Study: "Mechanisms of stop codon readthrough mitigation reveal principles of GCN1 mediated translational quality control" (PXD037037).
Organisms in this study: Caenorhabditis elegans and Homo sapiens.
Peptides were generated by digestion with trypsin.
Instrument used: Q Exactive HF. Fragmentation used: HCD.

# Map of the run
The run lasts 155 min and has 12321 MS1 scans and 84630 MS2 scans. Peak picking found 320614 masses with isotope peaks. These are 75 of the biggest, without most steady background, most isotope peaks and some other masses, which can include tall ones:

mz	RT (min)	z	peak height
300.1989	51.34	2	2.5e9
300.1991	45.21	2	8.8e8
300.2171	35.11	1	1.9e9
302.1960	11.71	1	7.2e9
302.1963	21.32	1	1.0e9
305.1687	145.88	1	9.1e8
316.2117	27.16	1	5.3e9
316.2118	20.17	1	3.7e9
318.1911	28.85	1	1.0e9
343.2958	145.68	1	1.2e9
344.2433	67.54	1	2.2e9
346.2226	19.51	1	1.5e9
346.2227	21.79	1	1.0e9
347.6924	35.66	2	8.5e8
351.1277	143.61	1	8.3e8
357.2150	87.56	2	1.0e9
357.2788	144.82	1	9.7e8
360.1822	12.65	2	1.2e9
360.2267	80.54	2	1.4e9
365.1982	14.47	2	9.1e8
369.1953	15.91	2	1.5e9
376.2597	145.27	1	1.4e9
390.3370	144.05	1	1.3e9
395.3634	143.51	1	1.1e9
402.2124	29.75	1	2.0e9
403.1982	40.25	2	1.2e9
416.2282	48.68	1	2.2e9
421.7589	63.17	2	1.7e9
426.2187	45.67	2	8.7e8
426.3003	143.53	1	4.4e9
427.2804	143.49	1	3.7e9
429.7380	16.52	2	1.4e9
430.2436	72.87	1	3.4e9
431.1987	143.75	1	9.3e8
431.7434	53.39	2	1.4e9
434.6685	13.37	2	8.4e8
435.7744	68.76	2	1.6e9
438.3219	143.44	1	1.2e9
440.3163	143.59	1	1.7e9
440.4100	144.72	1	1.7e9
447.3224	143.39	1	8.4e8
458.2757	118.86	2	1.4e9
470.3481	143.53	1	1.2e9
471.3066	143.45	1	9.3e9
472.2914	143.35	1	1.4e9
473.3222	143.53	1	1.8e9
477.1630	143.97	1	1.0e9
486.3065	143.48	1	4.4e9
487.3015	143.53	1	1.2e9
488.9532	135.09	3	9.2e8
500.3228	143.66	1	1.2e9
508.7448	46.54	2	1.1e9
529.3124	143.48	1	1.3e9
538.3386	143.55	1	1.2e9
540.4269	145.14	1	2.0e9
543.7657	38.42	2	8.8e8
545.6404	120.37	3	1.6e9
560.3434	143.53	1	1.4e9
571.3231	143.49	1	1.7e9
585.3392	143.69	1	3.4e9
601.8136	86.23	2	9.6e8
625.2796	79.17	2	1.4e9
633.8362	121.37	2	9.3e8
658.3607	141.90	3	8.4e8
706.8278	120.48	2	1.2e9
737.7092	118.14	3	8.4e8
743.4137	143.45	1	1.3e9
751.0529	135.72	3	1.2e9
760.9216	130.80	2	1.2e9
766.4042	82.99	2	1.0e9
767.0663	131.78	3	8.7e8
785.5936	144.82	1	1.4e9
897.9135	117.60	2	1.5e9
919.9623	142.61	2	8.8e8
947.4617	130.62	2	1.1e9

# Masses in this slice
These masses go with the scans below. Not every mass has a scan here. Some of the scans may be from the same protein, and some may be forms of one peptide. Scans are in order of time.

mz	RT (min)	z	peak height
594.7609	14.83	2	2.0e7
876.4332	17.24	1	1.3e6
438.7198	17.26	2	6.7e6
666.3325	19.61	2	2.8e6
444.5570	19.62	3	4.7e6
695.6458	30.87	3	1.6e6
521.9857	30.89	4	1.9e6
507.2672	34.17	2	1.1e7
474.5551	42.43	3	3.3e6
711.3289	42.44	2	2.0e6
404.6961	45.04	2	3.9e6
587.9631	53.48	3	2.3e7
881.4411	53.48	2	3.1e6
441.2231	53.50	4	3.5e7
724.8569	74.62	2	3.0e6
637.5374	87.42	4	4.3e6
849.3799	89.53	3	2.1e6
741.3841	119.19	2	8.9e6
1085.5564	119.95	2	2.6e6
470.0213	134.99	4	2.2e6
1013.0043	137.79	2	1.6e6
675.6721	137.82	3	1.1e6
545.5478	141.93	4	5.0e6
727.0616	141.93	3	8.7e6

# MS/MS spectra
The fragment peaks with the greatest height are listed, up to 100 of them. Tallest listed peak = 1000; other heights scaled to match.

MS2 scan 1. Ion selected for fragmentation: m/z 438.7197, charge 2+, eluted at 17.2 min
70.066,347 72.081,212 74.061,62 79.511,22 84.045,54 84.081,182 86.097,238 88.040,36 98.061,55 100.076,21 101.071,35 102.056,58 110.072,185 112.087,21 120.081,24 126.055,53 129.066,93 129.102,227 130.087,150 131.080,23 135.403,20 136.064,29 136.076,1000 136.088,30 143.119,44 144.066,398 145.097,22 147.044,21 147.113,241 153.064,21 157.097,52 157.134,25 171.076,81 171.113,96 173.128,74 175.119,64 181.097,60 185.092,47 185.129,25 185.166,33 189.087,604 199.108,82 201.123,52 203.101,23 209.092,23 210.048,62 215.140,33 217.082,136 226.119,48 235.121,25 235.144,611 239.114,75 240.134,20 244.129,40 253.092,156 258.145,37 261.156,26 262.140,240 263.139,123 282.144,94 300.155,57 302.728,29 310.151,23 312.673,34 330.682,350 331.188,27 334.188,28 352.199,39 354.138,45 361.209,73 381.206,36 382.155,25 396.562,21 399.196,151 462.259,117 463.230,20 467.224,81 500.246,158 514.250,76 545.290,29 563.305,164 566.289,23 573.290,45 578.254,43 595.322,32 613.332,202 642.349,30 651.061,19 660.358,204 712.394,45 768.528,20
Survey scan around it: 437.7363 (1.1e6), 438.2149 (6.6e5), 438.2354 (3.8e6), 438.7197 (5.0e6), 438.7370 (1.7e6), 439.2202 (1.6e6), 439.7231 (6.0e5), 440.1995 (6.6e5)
Ranking:
1. DTPTTVDK | very strong
From: ABC transporter domain-containing protein (abcf-3, Q20306)
Matched peaks: y1 = 147.113 | y2 = 262.140 | y3 = 361.209 | y4 = 462.259 | y5 = 563.305 | y6 = 660.358 | y6^2 = 330.682 | y7^2 = 381.206 | b2 = 217.082 | y1-H2O = 129.102 | y1-NH3 = 130.087 | y2-H2O = 244.129 | y5-H2O = 545.290 | y6-H2O = 642.349 | a1 = 88.040 | a2 = 189.087 | internal TPT-H2O = 282.144 | internal TPT = 300.155 | internal PTTVD = 514.250 | immonium P = 70.066 | immonium V = 72.081 | immonium T = 74.061 | immonium K-NH3 = 84.081

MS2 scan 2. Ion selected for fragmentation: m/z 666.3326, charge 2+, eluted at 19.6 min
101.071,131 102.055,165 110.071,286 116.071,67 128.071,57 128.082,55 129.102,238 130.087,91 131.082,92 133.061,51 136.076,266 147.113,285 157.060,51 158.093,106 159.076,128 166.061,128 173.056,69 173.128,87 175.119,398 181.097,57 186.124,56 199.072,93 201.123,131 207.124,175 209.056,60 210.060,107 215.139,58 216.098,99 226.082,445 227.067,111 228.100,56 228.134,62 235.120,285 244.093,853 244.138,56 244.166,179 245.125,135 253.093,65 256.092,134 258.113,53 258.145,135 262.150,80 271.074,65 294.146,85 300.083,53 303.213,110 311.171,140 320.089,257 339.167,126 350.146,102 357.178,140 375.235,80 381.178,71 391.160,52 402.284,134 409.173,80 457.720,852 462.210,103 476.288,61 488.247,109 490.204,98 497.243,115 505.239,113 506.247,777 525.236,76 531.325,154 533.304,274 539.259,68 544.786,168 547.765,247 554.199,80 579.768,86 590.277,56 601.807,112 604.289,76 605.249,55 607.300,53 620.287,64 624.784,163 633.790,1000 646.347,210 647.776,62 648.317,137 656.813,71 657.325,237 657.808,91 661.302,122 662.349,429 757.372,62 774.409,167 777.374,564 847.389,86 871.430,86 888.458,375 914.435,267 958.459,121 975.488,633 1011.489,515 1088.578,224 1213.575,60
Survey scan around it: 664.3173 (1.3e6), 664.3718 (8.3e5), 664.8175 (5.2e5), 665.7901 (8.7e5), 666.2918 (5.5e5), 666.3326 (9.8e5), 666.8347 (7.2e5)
Ranking:
1. ENLSNQDEVRK | very strong
From: DNA polymerase V (CELE_K04C2.2, Q21210)
Matched peaks: y1 = 147.113 | y2 = 303.213 | y3 = 402.284 | y4 = 531.325 | y5 = 646.347 | y6 = 774.409 | y7 = 888.458 | y8 = 975.488 | y8^2 = 488.247 | y9 = 1088.578 | y9^2 = 544.786 | y10^2 = 601.807 | b2 = 244.093 | b3 = 357.178 | y1-H2O = 129.102 | y1-NH3 = 130.087 | y6-NH3 = 757.372 | y7-NH3 = 871.430 | y8-NH3 = 958.459 | b2-H2O = 226.082 | b2-NH3 = 227.067 | b3-H2O = 339.167 | a1 = 102.055 | a2 = 216.098 | precursor-H2O^2 = 657.325 | precursor-NH3^2 = 657.808 | immonium Q = 101.071

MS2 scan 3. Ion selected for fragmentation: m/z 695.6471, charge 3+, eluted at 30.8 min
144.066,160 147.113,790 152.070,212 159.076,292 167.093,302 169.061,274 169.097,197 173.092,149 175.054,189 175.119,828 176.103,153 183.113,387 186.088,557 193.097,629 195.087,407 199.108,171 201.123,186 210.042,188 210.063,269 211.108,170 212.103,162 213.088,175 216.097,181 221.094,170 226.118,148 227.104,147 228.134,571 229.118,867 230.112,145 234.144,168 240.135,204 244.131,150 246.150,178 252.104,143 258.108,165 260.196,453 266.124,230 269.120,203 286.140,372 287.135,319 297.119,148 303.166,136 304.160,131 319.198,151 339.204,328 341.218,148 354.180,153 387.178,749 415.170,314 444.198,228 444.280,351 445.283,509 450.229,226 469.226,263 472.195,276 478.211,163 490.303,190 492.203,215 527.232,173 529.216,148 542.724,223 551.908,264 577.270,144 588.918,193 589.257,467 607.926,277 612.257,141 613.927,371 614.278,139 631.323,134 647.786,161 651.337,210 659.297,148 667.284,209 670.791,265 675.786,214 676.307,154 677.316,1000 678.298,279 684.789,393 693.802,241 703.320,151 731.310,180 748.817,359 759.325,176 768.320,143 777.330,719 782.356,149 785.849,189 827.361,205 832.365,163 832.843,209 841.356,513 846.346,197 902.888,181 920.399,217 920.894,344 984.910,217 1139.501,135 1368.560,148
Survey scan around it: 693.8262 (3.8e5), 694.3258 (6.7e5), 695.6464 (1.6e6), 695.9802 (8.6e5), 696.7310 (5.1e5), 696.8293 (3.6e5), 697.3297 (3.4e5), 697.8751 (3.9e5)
Ranking:
1. GYGHGGTESHTFHQGQTGQV | very strong
From: Cysteine-rich protein 1 (exc-9, Q19641)
Matched peaks: y3 = 303.166 | b2 = 221.094 | b4 = 415.170 | b5 = 472.195 | b6 = 529.216 | b9 = 846.346 | b10^2 = 492.203 | b11^2 = 542.724 | b13 = 1368.560 | b13^2 = 684.789 | b14^2 = 748.817 | b15^2 = 777.330 | b16^2 = 841.356 | b18^2 = 920.399 | y2-H2O = 228.134 | y2-NH3 = 229.118 | y3-NH3 = 286.140 | y16-NH3^2 = 827.361 | b7-H2O = 612.257 | b13-H2O^2 = 675.786 | b15-H2O^2 = 768.320 | b16-H2O^2 = 832.365 | b16-NH3^2 = 832.843 | a2 = 193.097 | a4 = 387.178 | a5 = 444.198 | internal GGT = 216.097 | internal GQT = 287.135 | b18^2+i = 920.894

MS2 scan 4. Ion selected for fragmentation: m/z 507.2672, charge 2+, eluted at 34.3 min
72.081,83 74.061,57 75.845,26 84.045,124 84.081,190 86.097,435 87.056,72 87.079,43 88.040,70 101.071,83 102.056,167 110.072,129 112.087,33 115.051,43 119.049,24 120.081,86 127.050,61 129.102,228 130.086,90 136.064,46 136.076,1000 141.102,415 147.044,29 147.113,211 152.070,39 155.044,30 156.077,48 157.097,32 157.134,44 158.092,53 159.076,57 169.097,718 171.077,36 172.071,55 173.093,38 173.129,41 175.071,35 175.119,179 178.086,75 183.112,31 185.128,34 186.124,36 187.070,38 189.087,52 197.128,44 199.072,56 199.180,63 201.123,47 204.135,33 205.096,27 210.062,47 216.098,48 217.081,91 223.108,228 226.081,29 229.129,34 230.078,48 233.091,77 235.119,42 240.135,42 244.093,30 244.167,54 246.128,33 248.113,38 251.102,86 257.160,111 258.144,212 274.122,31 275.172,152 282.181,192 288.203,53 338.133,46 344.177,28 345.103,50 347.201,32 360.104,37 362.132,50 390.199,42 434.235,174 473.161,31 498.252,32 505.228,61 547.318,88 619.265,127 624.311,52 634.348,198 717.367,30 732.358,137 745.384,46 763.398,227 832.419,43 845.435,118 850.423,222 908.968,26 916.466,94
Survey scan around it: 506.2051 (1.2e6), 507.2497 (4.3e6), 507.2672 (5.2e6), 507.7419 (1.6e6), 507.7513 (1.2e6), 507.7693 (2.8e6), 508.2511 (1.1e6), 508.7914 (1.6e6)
Ranking:
1. PAIINDDQK | strong
Matched peaks: y1 = 147.113 | y2 = 275.172 | y3 = 390.199 | y4 = 505.228 | y5 = 619.265 | y6 = 732.358 | y7 = 845.435 | y8 = 916.466 | b2 = 169.097 | b3 = 282.181 | y1-H2O = 129.102 | y1-NH3 = 130.086 | y2-H2O = 257.160 | y2-NH3 = 258.144 | a2 = 141.102 | internal NDD = 345.103 | internal NDDQ = 473.161 | immonium Q-NH3 = 84.045 | immonium K-NH3 = 84.081 | immonium L/I = 86.097 | immonium N = 87.056 | immonium D = 88.040 | immonium Q = 101.071
Another precursor seems to contribute: YSESLSTAR, charge 2, m/z 507.25; its peaks: y1 = 175.119 | b2 = 251.102 | y3 = 347.201 | y4 = 434.235 | y5 = 547.318 | y6 = 634.348 | y7 = 763.398 | y8 = 850.423

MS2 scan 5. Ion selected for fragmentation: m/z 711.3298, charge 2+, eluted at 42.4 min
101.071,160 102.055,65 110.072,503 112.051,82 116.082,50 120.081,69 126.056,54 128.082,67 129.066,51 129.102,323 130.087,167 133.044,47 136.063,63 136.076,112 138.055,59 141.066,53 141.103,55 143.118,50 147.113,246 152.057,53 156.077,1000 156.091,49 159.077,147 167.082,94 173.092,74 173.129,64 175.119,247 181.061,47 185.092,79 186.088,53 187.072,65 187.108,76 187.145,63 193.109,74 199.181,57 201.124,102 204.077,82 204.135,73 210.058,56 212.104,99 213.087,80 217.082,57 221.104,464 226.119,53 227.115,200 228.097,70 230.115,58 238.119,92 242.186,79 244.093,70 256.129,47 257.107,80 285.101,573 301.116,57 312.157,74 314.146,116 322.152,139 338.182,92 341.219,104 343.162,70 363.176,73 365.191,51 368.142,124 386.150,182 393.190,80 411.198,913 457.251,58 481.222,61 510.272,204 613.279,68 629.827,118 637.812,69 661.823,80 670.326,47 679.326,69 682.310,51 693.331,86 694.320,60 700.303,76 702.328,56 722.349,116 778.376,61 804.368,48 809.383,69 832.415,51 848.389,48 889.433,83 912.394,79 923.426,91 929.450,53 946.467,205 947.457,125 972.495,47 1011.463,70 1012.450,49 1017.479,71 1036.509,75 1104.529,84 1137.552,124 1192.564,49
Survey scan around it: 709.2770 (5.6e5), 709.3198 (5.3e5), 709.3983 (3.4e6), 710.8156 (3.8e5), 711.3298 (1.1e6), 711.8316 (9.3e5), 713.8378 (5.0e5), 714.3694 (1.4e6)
Ranking:
1. M(ox)HTINSPDVPSAH | very strong
From: Probable galaptin lec-8 (lec-8, Q09610)
Matched peaks: y1 = 156.077 | y2 = 227.115 | y3 = 314.146 | y4 = 411.198 | y5 = 510.272 | y7 = 722.349 | y8 = 809.383 | y9 = 923.426 | y10 = 1036.509 | y11 = 1137.552 | y12^2 = 637.812 | b2 = 285.101 | b3 = 386.150 | b5 = 613.279 | b6 = 700.303 | b8 = 912.394 | b9 = 1011.463 | y4-H2O = 393.190 | b2-CH4SO = 221.104 | b3-CH4SO = 322.152 | b3-H2O = 368.142 | b4-H2O = 481.222 | b6-H2O = 682.310 | b8-CH4SO = 848.389 | b9-CH4SO = 947.457 | a2 = 257.107 | precursor-CH4SO^2 = 679.326 | precursor-H2O^2 = 702.328 | internal SA-H2O = 141.066 | internal SA = 159.077 | internal SP-H2O = 167.082 | internal SP = 185.092 | internal PD = 213.087 | internal PSA-H2O = 238.119 | internal PSA = 256.129 | internal PDV = 312.157 | immonium H = 110.072

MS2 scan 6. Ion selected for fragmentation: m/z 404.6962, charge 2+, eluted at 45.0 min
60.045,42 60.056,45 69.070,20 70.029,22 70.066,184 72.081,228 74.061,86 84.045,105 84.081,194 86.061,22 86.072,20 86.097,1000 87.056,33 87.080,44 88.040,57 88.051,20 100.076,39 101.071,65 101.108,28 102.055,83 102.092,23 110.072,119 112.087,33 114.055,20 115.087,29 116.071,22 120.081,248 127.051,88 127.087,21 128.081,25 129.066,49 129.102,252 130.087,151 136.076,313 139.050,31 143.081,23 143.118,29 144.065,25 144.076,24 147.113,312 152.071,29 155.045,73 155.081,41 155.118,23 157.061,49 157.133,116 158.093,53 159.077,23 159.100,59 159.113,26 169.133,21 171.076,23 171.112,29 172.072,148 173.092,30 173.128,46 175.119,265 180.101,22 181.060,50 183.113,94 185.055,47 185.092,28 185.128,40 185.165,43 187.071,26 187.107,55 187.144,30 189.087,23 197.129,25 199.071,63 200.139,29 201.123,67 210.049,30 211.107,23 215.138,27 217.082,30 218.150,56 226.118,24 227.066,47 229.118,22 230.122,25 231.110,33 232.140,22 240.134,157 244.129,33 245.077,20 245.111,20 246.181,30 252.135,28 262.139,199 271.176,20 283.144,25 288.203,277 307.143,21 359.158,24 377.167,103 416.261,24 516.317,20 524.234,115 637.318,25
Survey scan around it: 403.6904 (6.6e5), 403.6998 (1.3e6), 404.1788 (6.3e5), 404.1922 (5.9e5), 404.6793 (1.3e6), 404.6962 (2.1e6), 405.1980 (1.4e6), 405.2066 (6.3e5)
Ranking:
1. GNIFDDK | very strong
From: Fucose-specific lectin (CELE_F52E4.5, Q20675)
Matched peaks: y1 = 147.113 | y2 = 262.139 | y3 = 377.167 | y4 = 524.234 | y5 = 637.318 | b2 = 172.072 | y1-H2O = 129.102 | y1-NH3 = 130.087 | y2-H2O = 244.129 | y2-NH3 = 245.111 | y3-H2O = 359.158 | b2-NH3 = 155.045 | a2 = 144.076 | immonium K-NH3 = 84.081 | immonium L/I = 86.097 | immonium N = 87.056 | immonium D = 88.040 | immonium K = 101.108 | immonium F = 120.081

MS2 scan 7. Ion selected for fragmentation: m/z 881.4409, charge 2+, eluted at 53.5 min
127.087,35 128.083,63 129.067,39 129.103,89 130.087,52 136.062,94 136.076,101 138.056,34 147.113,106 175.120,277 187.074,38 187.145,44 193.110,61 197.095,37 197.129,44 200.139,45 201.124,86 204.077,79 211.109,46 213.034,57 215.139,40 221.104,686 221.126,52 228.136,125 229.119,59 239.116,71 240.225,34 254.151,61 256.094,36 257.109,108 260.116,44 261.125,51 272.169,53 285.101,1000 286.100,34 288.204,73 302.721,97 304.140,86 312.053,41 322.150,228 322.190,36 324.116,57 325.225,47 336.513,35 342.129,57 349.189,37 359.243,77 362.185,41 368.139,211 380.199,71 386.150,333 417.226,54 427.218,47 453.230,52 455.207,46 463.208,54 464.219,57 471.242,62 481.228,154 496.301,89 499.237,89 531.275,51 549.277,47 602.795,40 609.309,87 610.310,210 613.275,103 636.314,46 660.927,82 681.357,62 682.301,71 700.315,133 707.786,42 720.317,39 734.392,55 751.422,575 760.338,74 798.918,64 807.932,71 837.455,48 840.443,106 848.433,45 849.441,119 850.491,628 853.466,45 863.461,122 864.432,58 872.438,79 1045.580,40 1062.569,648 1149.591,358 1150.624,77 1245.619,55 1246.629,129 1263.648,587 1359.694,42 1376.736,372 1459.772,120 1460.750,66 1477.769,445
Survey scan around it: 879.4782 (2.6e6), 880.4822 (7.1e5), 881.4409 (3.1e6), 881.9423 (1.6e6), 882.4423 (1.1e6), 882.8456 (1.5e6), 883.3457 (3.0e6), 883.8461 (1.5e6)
Relative to scan 5, the neutral mass is about 340.22 Da heavier. Shared peaks include that scan's b2, b3, b5 and b6. Shifted by that mass: scan 5's y1 to 496.301 (y4 here), y4 to 751.422 (y7 here), y5 to 850.491 (y8 here), y7 to 1062.569 (y10 here), y8 to 1149.591 (y11 here).
Ranking:
1. M(ox)HTINSPDVPSAHAIR | very strong
From: Probable galaptin lec-8 (lec-8, Q09610)
Matched peaks: y1 = 175.120 | y2 = 288.204 | y3 = 359.243 | y4 = 496.301 | y7 = 751.422 | y8 = 850.491 | y10 = 1062.569 | y11 = 1149.591 | y12 = 1263.648 | y13 = 1376.736 | y14 = 1477.769 | y15^2 = 807.932 | b2 = 285.101 | b3 = 386.150 | b4 = 499.237 | b5 = 613.275 | b6 = 700.315 | y7-NH3 = 734.392 | y12-H2O = 1245.619 | y12-NH3 = 1246.629 | y13-NH3 = 1359.694 | y14-H2O = 1459.772 | y14-NH3 = 1460.750 | y15-H2O^2 = 798.918 | b2-CH4SO = 221.104 | b3-CH4SO = 322.150 | b3-H2O = 368.139 | b4-H2O = 481.228 | b5-CH4SO = 549.277 | b6-CH4SO = 636.314 | b6-H2O = 682.301 | a2 = 257.109 | a4 = 471.242 | precursor-CH4SO^2 = 849.441 | precursor-H2O^2 = 872.438 | internal TI-CO = 187.145 | internal VP = 197.129 | internal IN-CO = 200.139 | internal TI = 215.139 | internal IN = 228.136 | internal HT = 239.116 | internal HAI = 322.190

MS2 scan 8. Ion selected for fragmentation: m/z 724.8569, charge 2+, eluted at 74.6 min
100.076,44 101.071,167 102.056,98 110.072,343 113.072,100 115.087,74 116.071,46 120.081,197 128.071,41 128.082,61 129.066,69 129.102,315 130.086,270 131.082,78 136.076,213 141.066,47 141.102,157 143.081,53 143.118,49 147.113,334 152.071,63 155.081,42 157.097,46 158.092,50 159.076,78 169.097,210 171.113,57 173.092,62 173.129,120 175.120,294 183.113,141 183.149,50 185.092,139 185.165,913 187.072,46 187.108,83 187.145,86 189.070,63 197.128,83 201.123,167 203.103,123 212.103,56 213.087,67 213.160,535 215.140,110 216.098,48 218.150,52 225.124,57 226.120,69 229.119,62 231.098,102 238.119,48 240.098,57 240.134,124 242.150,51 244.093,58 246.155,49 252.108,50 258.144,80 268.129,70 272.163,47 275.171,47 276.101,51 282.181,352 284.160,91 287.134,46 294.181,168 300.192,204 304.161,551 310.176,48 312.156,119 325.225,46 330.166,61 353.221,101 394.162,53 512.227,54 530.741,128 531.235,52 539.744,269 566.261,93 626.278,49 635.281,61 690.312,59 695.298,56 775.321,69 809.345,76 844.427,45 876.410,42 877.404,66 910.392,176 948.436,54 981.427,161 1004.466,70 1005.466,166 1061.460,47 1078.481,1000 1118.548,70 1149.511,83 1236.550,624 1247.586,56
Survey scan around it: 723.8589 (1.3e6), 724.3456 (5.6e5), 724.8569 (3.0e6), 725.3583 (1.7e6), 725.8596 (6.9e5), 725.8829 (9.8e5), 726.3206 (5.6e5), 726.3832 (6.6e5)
Ranking:
1. IVSAPATNEFDER | very strong
From: Target of rapamycin homolog (let-363, Q95Q95)
Matched peaks: y1 = 175.120 | y2 = 304.161 | y4 = 566.261 | y5 = 695.298 | y6 = 809.345 | y7 = 910.392 | y8 = 981.427 | y9 = 1078.481 | y9^2 = 539.744 | y10 = 1149.511 | y11 = 1236.550 | b2 = 213.160 | b3 = 300.192 | y1-NH3 = 158.092 | y2-NH3 = 287.134 | y9-NH3 = 1061.460 | y9-H2O^2 = 530.741 | y9-NH3^2 = 531.235 | b3-H2O = 282.181 | b4-H2O = 353.221 | a2 = 185.165 | internal SA-CO = 131.082 | internal SA-H2O = 141.066 | internal AP-CO = 141.102 | internal AT-H2O = 155.081 | internal SA = 159.076 | internal AP = 169.097 | internal AT = 173.092 | internal VS = 187.108 | internal TN = 216.098 | internal APA = 240.134 | internal NE = 244.093 | internal VSA = 258.144 | immonium E = 102.056 | immonium F = 120.081

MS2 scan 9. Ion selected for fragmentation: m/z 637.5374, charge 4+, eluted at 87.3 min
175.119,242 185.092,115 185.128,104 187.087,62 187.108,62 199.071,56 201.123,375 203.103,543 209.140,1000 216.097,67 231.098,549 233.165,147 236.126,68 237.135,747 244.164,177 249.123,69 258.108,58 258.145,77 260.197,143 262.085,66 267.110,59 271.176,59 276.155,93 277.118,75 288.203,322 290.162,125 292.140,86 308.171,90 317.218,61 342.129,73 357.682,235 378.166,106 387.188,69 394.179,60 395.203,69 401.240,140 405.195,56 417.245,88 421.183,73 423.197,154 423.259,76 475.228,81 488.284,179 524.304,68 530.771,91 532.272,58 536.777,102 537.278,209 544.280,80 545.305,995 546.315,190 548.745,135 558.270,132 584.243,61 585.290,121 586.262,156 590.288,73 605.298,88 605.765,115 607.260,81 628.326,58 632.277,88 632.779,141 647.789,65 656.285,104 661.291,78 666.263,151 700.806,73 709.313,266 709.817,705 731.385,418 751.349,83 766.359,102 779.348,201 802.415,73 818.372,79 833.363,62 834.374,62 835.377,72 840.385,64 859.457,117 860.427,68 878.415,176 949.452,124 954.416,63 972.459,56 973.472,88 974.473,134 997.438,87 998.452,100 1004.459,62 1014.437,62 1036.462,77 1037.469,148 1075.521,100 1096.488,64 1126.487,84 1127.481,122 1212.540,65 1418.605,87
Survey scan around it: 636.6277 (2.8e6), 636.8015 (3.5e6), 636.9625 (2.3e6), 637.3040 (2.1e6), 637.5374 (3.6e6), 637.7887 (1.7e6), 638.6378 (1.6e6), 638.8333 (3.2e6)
Ranking:
1. FEHDHIVAM(ox)NTC(cam)TN(deam)GAWGAEIR via the M+1 peak | strong
From: Probable galaptin lec-8 (lec-8, Q09610)
Matched peaks: y1 = 175.119 | y2 = 288.203 | y3 = 417.245 | y4 = 488.284 | y5 = 545.305 | y6 = 731.385 | y7 = 802.415 | y9 = 974.473 | y10 = 1075.521 | b2 = 277.118 | b5 = 666.263 | b6 = 779.348 | b7 = 878.415 | b8 = 949.452 | b8^2 = 475.228 | b9 = 1096.488 | b9^2 = 548.745 | b10^2 = 605.765 | b11^2 = 656.285 | y2-NH3 = 271.176 | y6-NH3^2 = 357.682 | y20-H2O^2 = 1126.487 | b11-NH3^2 = 647.789 | a2 = 249.123 | a6 = 751.349 | precursor-H2O^4 = 632.779 | internal GAE = 258.108

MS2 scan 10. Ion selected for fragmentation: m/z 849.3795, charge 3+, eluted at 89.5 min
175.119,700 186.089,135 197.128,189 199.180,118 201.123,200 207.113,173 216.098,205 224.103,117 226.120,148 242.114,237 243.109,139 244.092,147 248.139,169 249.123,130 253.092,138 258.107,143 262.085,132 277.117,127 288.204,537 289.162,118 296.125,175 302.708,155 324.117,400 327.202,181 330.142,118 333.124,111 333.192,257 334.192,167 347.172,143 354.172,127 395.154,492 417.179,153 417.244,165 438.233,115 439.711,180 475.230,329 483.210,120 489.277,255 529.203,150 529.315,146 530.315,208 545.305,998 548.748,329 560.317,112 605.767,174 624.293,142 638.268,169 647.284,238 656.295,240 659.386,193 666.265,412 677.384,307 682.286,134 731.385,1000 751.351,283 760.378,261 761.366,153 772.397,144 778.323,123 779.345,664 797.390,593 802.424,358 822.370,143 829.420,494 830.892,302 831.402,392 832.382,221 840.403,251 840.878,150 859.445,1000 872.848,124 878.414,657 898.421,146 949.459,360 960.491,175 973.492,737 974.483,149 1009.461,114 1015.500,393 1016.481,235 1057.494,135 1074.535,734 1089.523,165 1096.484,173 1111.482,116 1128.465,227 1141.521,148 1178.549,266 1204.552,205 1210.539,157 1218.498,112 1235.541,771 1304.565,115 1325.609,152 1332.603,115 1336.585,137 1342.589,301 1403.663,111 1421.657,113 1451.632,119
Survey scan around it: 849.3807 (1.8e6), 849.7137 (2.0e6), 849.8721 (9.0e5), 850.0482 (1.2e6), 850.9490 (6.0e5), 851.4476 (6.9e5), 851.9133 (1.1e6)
Ranking:
1. FEHDHIVAM(ox)NTC(cam)TN(deam)GAWGAEIR | strong
From: Probable galaptin lec-8 (lec-8, Q09610)
Matched peaks: y1 = 175.119 | y2 = 288.204 | y3 = 417.244 | y5 = 545.305 | y6 = 731.385 | y7 = 802.424 | y8 = 859.445 | y9 = 974.483 | y11 = 1235.541 | y12 = 1336.585 | y18^2 = 1009.461 | b2 = 277.117 | b4 = 529.203 | b5 = 666.265 | b6 = 779.345 | b7 = 878.414 | b7^2 = 439.711 | b8 = 949.459 | b8^2 = 475.230 | b9 = 1096.484 | b9^2 = 548.748 | b10 = 1210.539 | b10^2 = 605.767 | b11^2 = 656.295 | b15^2 = 872.848 | y10-H2O = 1057.494 | y11-NH3 = 1218.498 | b11-H2O^2 = 647.284 | b13-NH3^2 = 778.323 | a2 = 249.123 | a5 = 638.268 | a6 = 751.351 | internal NT = 216.098 | internal N(deam)GA = 244.092 | internal HD = 253.092 | internal GAE = 258.107 | internal M(ox)N = 262.085 | internal AM(ox)N = 333.124

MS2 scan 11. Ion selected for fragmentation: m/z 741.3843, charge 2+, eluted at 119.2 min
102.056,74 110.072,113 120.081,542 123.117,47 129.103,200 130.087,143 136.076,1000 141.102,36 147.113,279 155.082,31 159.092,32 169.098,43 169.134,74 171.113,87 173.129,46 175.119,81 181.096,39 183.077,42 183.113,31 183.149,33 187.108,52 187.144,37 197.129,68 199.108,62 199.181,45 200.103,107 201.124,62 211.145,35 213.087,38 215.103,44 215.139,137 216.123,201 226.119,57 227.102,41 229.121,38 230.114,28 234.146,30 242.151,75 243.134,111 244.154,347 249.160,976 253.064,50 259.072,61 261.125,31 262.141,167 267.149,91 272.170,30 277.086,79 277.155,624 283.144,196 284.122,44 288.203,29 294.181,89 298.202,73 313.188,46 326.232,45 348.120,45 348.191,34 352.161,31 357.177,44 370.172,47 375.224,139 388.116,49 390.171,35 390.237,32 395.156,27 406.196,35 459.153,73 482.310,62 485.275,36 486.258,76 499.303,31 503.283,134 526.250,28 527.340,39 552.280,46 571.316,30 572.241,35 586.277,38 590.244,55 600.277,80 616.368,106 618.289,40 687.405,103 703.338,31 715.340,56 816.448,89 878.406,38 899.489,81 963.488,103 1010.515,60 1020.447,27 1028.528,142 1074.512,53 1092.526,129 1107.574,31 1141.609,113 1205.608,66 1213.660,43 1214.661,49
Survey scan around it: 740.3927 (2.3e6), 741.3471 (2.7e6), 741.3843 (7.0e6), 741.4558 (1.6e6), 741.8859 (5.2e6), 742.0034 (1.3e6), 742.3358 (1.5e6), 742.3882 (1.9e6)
Ranking:
1. LYIEM(ox)EALQLDK | very strong
From: ABC transporter domain-containing protein (abcf-3, Q20306)
Matched peaks: y1 = 147.113 | y2 = 262.141 | y3 = 375.224 | y4 = 503.283 | y5 = 616.368 | y6 = 687.405 | y7 = 816.448 | y8 = 963.488 | y9 = 1092.526 | y10 = 1205.608 | b2 = 277.155 | b3 = 390.237 | y1-H2O = 129.103 | y1-NH3 = 130.087 | y4-H2O = 485.275 | y4-NH3 = 486.258 | y8-CH4SO = 899.489 | y9-CH4SO = 1028.528 | y9-H2O = 1074.512 | y10-CH4SO = 1141.609 | a2 = 249.160 | internal LD-CO = 201.124 | internal IE-CO = 215.139 | internal LD = 229.121 | internal LQ = 242.151 | internal IE = 243.134 | internal EM(ox) = 277.086 | internal ALQ = 313.188 | internal M(ox)EA = 348.120 | internal QLD = 357.177 | internal IEM(ox) = 390.171 | internal YIE = 406.196 | immonium E = 102.056 | immonium Y = 136.076

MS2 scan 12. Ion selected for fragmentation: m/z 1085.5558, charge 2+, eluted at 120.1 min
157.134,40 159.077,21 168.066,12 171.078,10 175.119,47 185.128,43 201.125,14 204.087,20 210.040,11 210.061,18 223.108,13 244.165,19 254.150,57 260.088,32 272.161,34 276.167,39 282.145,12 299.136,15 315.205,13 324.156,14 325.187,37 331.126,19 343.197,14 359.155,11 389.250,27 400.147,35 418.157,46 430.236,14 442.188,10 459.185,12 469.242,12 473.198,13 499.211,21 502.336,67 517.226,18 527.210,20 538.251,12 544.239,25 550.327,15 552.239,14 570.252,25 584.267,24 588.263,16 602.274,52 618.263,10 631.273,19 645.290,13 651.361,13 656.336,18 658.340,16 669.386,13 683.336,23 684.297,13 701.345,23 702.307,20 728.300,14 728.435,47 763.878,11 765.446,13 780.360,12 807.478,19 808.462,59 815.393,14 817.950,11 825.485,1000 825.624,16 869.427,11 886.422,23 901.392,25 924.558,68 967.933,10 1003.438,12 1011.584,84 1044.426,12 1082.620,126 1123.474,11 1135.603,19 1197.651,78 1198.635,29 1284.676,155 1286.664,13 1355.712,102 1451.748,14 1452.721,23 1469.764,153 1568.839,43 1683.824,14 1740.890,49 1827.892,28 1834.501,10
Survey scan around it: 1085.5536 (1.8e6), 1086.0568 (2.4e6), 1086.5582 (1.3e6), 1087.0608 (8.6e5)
Ranking:
1. ALSASGDVNASDASVPPELLTR | very strong
From: Eukaryotic translation initiation factor 4E-3 (ife-3, O61955)
Matched peaks: y1 = 175.119 | y2 = 276.167 | y3 = 389.250 | y4 = 502.336 | y6 = 728.435 | y7 = 825.485 | y8 = 924.558 | y9 = 1011.584 | y10 = 1082.620 | y11 = 1197.651 | y12 = 1284.676 | y13 = 1355.712 | y14 = 1469.764 | y15 = 1568.839 | y16 = 1683.824 | y17 = 1740.890 | y18 = 1827.892 | b2 = 185.128 | b3 = 272.161 | b4 = 343.197 | b5 = 430.236 | b7 = 602.274 | b8 = 701.345 | b9 = 815.393 | b10 = 886.422 | y7-H2O = 807.478 | y7-NH3 = 808.462 | y14-H2O = 1451.748 | y14-NH3 = 1452.721 | b3-H2O = 254.150 | b4-H2O = 325.187 | b6-H2O = 469.242 | b7-H2O = 584.267 | b8-H2O = 683.336 | a2 = 157.134 | a3 = 244.165 | a4 = 315.205 | internal SA = 159.077 | internal LS = 201.125 | internal SGD = 260.088 | internal PPE = 324.156 | internal ASGD = 331.126 | internal SGDV = 359.155 | internal PPELL = 550.327

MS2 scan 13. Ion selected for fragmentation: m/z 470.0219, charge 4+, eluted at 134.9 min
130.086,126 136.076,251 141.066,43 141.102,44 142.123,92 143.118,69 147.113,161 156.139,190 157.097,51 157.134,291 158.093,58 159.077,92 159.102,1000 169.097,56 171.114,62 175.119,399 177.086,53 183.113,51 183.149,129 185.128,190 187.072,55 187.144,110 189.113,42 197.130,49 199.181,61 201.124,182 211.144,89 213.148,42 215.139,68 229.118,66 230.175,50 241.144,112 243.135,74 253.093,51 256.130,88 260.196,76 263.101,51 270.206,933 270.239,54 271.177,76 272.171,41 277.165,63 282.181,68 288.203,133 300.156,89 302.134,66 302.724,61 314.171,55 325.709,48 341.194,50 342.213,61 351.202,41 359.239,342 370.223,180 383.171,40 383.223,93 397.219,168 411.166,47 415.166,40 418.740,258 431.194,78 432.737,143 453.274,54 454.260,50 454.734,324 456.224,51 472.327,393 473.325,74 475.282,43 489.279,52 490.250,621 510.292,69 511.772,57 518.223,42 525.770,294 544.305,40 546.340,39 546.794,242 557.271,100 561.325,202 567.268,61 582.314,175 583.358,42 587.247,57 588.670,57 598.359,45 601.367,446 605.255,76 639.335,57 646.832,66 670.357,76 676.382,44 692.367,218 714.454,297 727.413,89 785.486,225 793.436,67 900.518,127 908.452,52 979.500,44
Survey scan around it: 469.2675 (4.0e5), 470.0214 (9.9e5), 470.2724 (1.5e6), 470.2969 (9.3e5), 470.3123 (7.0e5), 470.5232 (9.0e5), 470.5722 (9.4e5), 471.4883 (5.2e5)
Ranking:
1. LADLLRGTHDALEIAIR | very strong
From: Peptidase M24 domain-containing protein (CELE_W08E12.7, Q9N5B3)
Matched peaks: y1 = 175.119 | y2 = 288.203 | y3 = 359.239 | y4 = 472.327 | y5 = 601.367 | y6 = 714.454 | y7 = 785.486 | y8 = 900.518 | y12^2 = 676.382 | y16^3 = 588.670 | b2 = 185.128 | b3 = 300.156 | b7^2 = 370.223 | b9^2 = 489.279 | b10^2 = 546.794 | b11^2 = 582.314 | y1-NH3 = 158.093 | y2-NH3 = 271.177 | y3-NH3 = 342.213 | y5-H2O = 583.358 | y9-H2O^2 = 510.292 | a2 = 157.134 | internal ALE = 314.171 | internal GTHD = 411.166

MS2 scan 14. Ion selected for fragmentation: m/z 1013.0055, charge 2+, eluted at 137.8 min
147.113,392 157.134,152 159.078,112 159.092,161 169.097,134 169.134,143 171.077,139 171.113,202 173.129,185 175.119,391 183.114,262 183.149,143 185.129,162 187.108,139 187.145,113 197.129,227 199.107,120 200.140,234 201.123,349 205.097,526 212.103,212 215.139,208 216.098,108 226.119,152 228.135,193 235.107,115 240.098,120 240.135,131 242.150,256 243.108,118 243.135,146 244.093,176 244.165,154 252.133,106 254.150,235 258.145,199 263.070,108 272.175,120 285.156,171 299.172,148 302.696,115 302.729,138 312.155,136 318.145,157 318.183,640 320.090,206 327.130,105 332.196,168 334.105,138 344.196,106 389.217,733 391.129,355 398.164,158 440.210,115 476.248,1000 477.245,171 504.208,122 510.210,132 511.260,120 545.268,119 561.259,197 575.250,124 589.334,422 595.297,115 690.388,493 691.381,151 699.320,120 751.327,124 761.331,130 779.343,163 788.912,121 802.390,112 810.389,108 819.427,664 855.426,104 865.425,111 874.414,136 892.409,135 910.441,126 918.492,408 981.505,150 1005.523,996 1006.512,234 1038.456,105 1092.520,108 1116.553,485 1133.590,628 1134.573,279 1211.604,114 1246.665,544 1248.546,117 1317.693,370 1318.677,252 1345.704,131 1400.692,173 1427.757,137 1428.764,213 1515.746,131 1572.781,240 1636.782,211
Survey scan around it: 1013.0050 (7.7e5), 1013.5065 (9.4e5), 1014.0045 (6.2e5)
Ranking:
1. FGLAGDM(ox)ALQSVETLSGGQK | very strong
From: ABC transporter domain-containing protein (abcf-3, Q20306)
Matched peaks: y1 = 147.113 | y3 = 332.196 | y5 = 476.248 | y6 = 589.334 | y7 = 690.388 | y8 = 819.427 | y9 = 918.492 | y10 = 1005.523 | y11 = 1133.590 | y12 = 1246.665 | y13 = 1317.693 | b2 = 205.097 | b3 = 318.183 | b4 = 389.217 | b6 = 561.259 | b8 = 779.343 | b9 = 892.409 | b16 = 1636.782 | y2-NH3 = 258.145 | y8-NH3 = 802.390 | y11-NH3 = 1116.553 | y16-CH4SO = 1572.781 | y16-NH3^2 = 810.389 | b8-H2O = 761.331 | b9-H2O = 874.414 | internal LA-CO = 157.134 | internal SV-H2O = 169.097 | internal GL = 171.113 | internal LS-CO = 173.129 | internal LS-H2O = 183.114 | internal LA = 185.129 | internal SV = 187.108 | internal TL-CO = 187.145 | internal TL-H2O = 197.129 | internal LS = 201.123 | internal TL = 215.139 | internal QS = 216.098 | internal LQ = 242.150 | internal GGQ = 243.108 | internal AGD = 244.093 | internal DM(ox) = 263.070 | internal GLAG = 299.172 | internal GDM(ox) = 320.090 | internal DM(ox)A = 334.105 | internal AGDM(ox) = 391.129

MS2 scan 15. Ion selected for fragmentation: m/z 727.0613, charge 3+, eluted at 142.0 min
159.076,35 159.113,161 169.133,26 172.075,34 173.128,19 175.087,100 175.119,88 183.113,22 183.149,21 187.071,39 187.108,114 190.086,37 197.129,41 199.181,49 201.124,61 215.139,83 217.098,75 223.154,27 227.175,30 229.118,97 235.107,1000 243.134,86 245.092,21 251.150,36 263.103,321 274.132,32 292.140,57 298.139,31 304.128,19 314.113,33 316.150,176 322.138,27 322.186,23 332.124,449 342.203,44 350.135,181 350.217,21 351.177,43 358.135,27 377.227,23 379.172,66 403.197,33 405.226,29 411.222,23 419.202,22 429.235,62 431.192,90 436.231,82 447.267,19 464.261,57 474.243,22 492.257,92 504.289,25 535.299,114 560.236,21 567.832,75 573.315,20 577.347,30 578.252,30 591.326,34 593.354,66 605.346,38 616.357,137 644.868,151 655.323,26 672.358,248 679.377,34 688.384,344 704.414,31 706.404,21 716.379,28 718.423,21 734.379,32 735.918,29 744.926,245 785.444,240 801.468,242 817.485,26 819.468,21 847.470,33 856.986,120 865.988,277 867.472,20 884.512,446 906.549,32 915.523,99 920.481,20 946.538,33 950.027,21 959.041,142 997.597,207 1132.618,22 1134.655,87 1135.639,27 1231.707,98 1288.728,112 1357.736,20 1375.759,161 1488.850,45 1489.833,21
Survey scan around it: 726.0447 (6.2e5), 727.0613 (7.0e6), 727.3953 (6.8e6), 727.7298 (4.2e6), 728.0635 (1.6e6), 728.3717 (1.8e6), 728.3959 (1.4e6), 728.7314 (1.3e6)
Ranking:
1. DFSVELLSGPHIVLHVNFR | very strong
From: Probable galaptin lec-8 (lec-8, Q09610)
Matched peaks: y1 = 175.119 | y2 = 322.186 | y3 = 436.231 | y4 = 535.299 | y5 = 672.358 | y6 = 785.444 | y7 = 884.512 | y8 = 997.597 | y9 = 1134.655 | y9^2 = 567.832 | y10 = 1231.707 | y10^2 = 616.357 | y11 = 1288.728 | y11^2 = 644.868 | y12 = 1375.759 | y12^2 = 688.384 | y13 = 1488.850 | y13^2 = 744.926 | y14^2 = 801.468 | y15^2 = 865.988 | y16^2 = 915.523 | y17^2 = 959.041 | b2 = 263.103 | b3 = 350.135 | b5 = 578.252 | y3-NH3 = 419.202 | y12-H2O^2 = 679.377 | y13-H2O^2 = 735.918 | y15-H2O^2 = 856.986 | y17-H2O^2 = 950.027 | b2-H2O = 245.092 | b3-H2O = 332.124 | b4-H2O = 431.192 | b5-H2O = 560.236 | a2 = 235.107 | a3 = 322.138 | internal SV-CO = 159.113 | internal LS-CO = 173.128 | internal LS-H2O = 183.113 | internal SV = 187.108 | internal LL-CO = 199.181 | internal LS = 201.124 | internal EL-CO = 215.139 | internal HI-CO = 223.154 | internal LL = 227.175 | internal VE = 229.118 | internal EL = 243.134 | internal HI = 251.150 | internal GPH = 292.140 | internal SVE-H2O = 298.139 | internal SVE = 316.150 | internal VEL = 342.203 | internal HIV = 350.217 | internal HVN = 351.177 | internal SGPH = 379.172 | internal GPHI = 405.226 | internal SVEL = 429.235 | internal LHVN = 464.261

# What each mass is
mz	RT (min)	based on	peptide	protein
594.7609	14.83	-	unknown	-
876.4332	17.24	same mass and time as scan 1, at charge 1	DTPTTVDK	abcf-3
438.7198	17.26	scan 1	DTPTTVDK	abcf-3
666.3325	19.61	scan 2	ENLSNQDEVRK	DNA polymerase V (Q21210)
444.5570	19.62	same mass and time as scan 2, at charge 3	ENLSNQDEVRK	DNA polymerase V (Q21210)
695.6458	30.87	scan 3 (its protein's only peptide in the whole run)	GYGHGGTESHTFHQGQTGQV	exc-9 (rests on one peptide)
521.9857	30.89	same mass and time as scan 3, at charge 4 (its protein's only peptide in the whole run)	GYGHGGTESHTFHQGQTGQV	exc-9 (rests on one peptide)
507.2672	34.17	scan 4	PAIINDDQK	-
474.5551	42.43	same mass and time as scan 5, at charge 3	M(ox)HTINSPDVPSAH	lec-8
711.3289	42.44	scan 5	M(ox)HTINSPDVPSAH	lec-8
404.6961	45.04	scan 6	GNIFDDK	Fucose-specific lectin (Q20675)
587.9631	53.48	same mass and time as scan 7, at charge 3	M(ox)HTINSPDVPSAHAIR	lec-8
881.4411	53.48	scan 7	M(ox)HTINSPDVPSAHAIR	lec-8
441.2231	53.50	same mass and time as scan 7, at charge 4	M(ox)HTINSPDVPSAHAIR	lec-8
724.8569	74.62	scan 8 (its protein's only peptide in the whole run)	IVSAPATNEFDER	let-363 (rests on one peptide)
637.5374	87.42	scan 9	FEHDHIVAM(ox)NTC(cam)TN(deam)GAWGAEIR via the M+1 peak	lec-8
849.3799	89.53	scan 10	FEHDHIVAM(ox)NTC(cam)TN(deam)GAWGAEIR	lec-8
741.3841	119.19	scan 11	LYIEM(ox)EALQLDK	abcf-3
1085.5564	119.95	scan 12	ALSASGDVNASDASVPPELLTR	ife-3
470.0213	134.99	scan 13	LADLLRGTHDALEIAIR	Peptidase M24 domain-containing protein (Q9N5B3)
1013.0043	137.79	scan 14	FGLAGDM(ox)ALQSVETLSGGQK	abcf-3
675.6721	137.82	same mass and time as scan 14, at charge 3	FGLAGDM(ox)ALQSVETLSGGQK	abcf-3
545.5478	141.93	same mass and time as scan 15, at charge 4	DFSVELLSGPHIVLHVNFR	lec-8
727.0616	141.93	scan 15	DFSVELLSGPHIVLHVNFR	lec-8

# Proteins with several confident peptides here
- Scans 1, 11 and 14: 3 peptides of ABC transporter domain-containing protein (abcf-3, Q20306). These scans cover residues 119-126, 296-307 and 602-621 of its 712 residues.
- Scans 5, 7, 9, 10 and 15: 4 peptides of Probable galaptin lec-8 (lec-8, Q09610). These scans cover residues 1-16 and 38-78 of its 180 residues.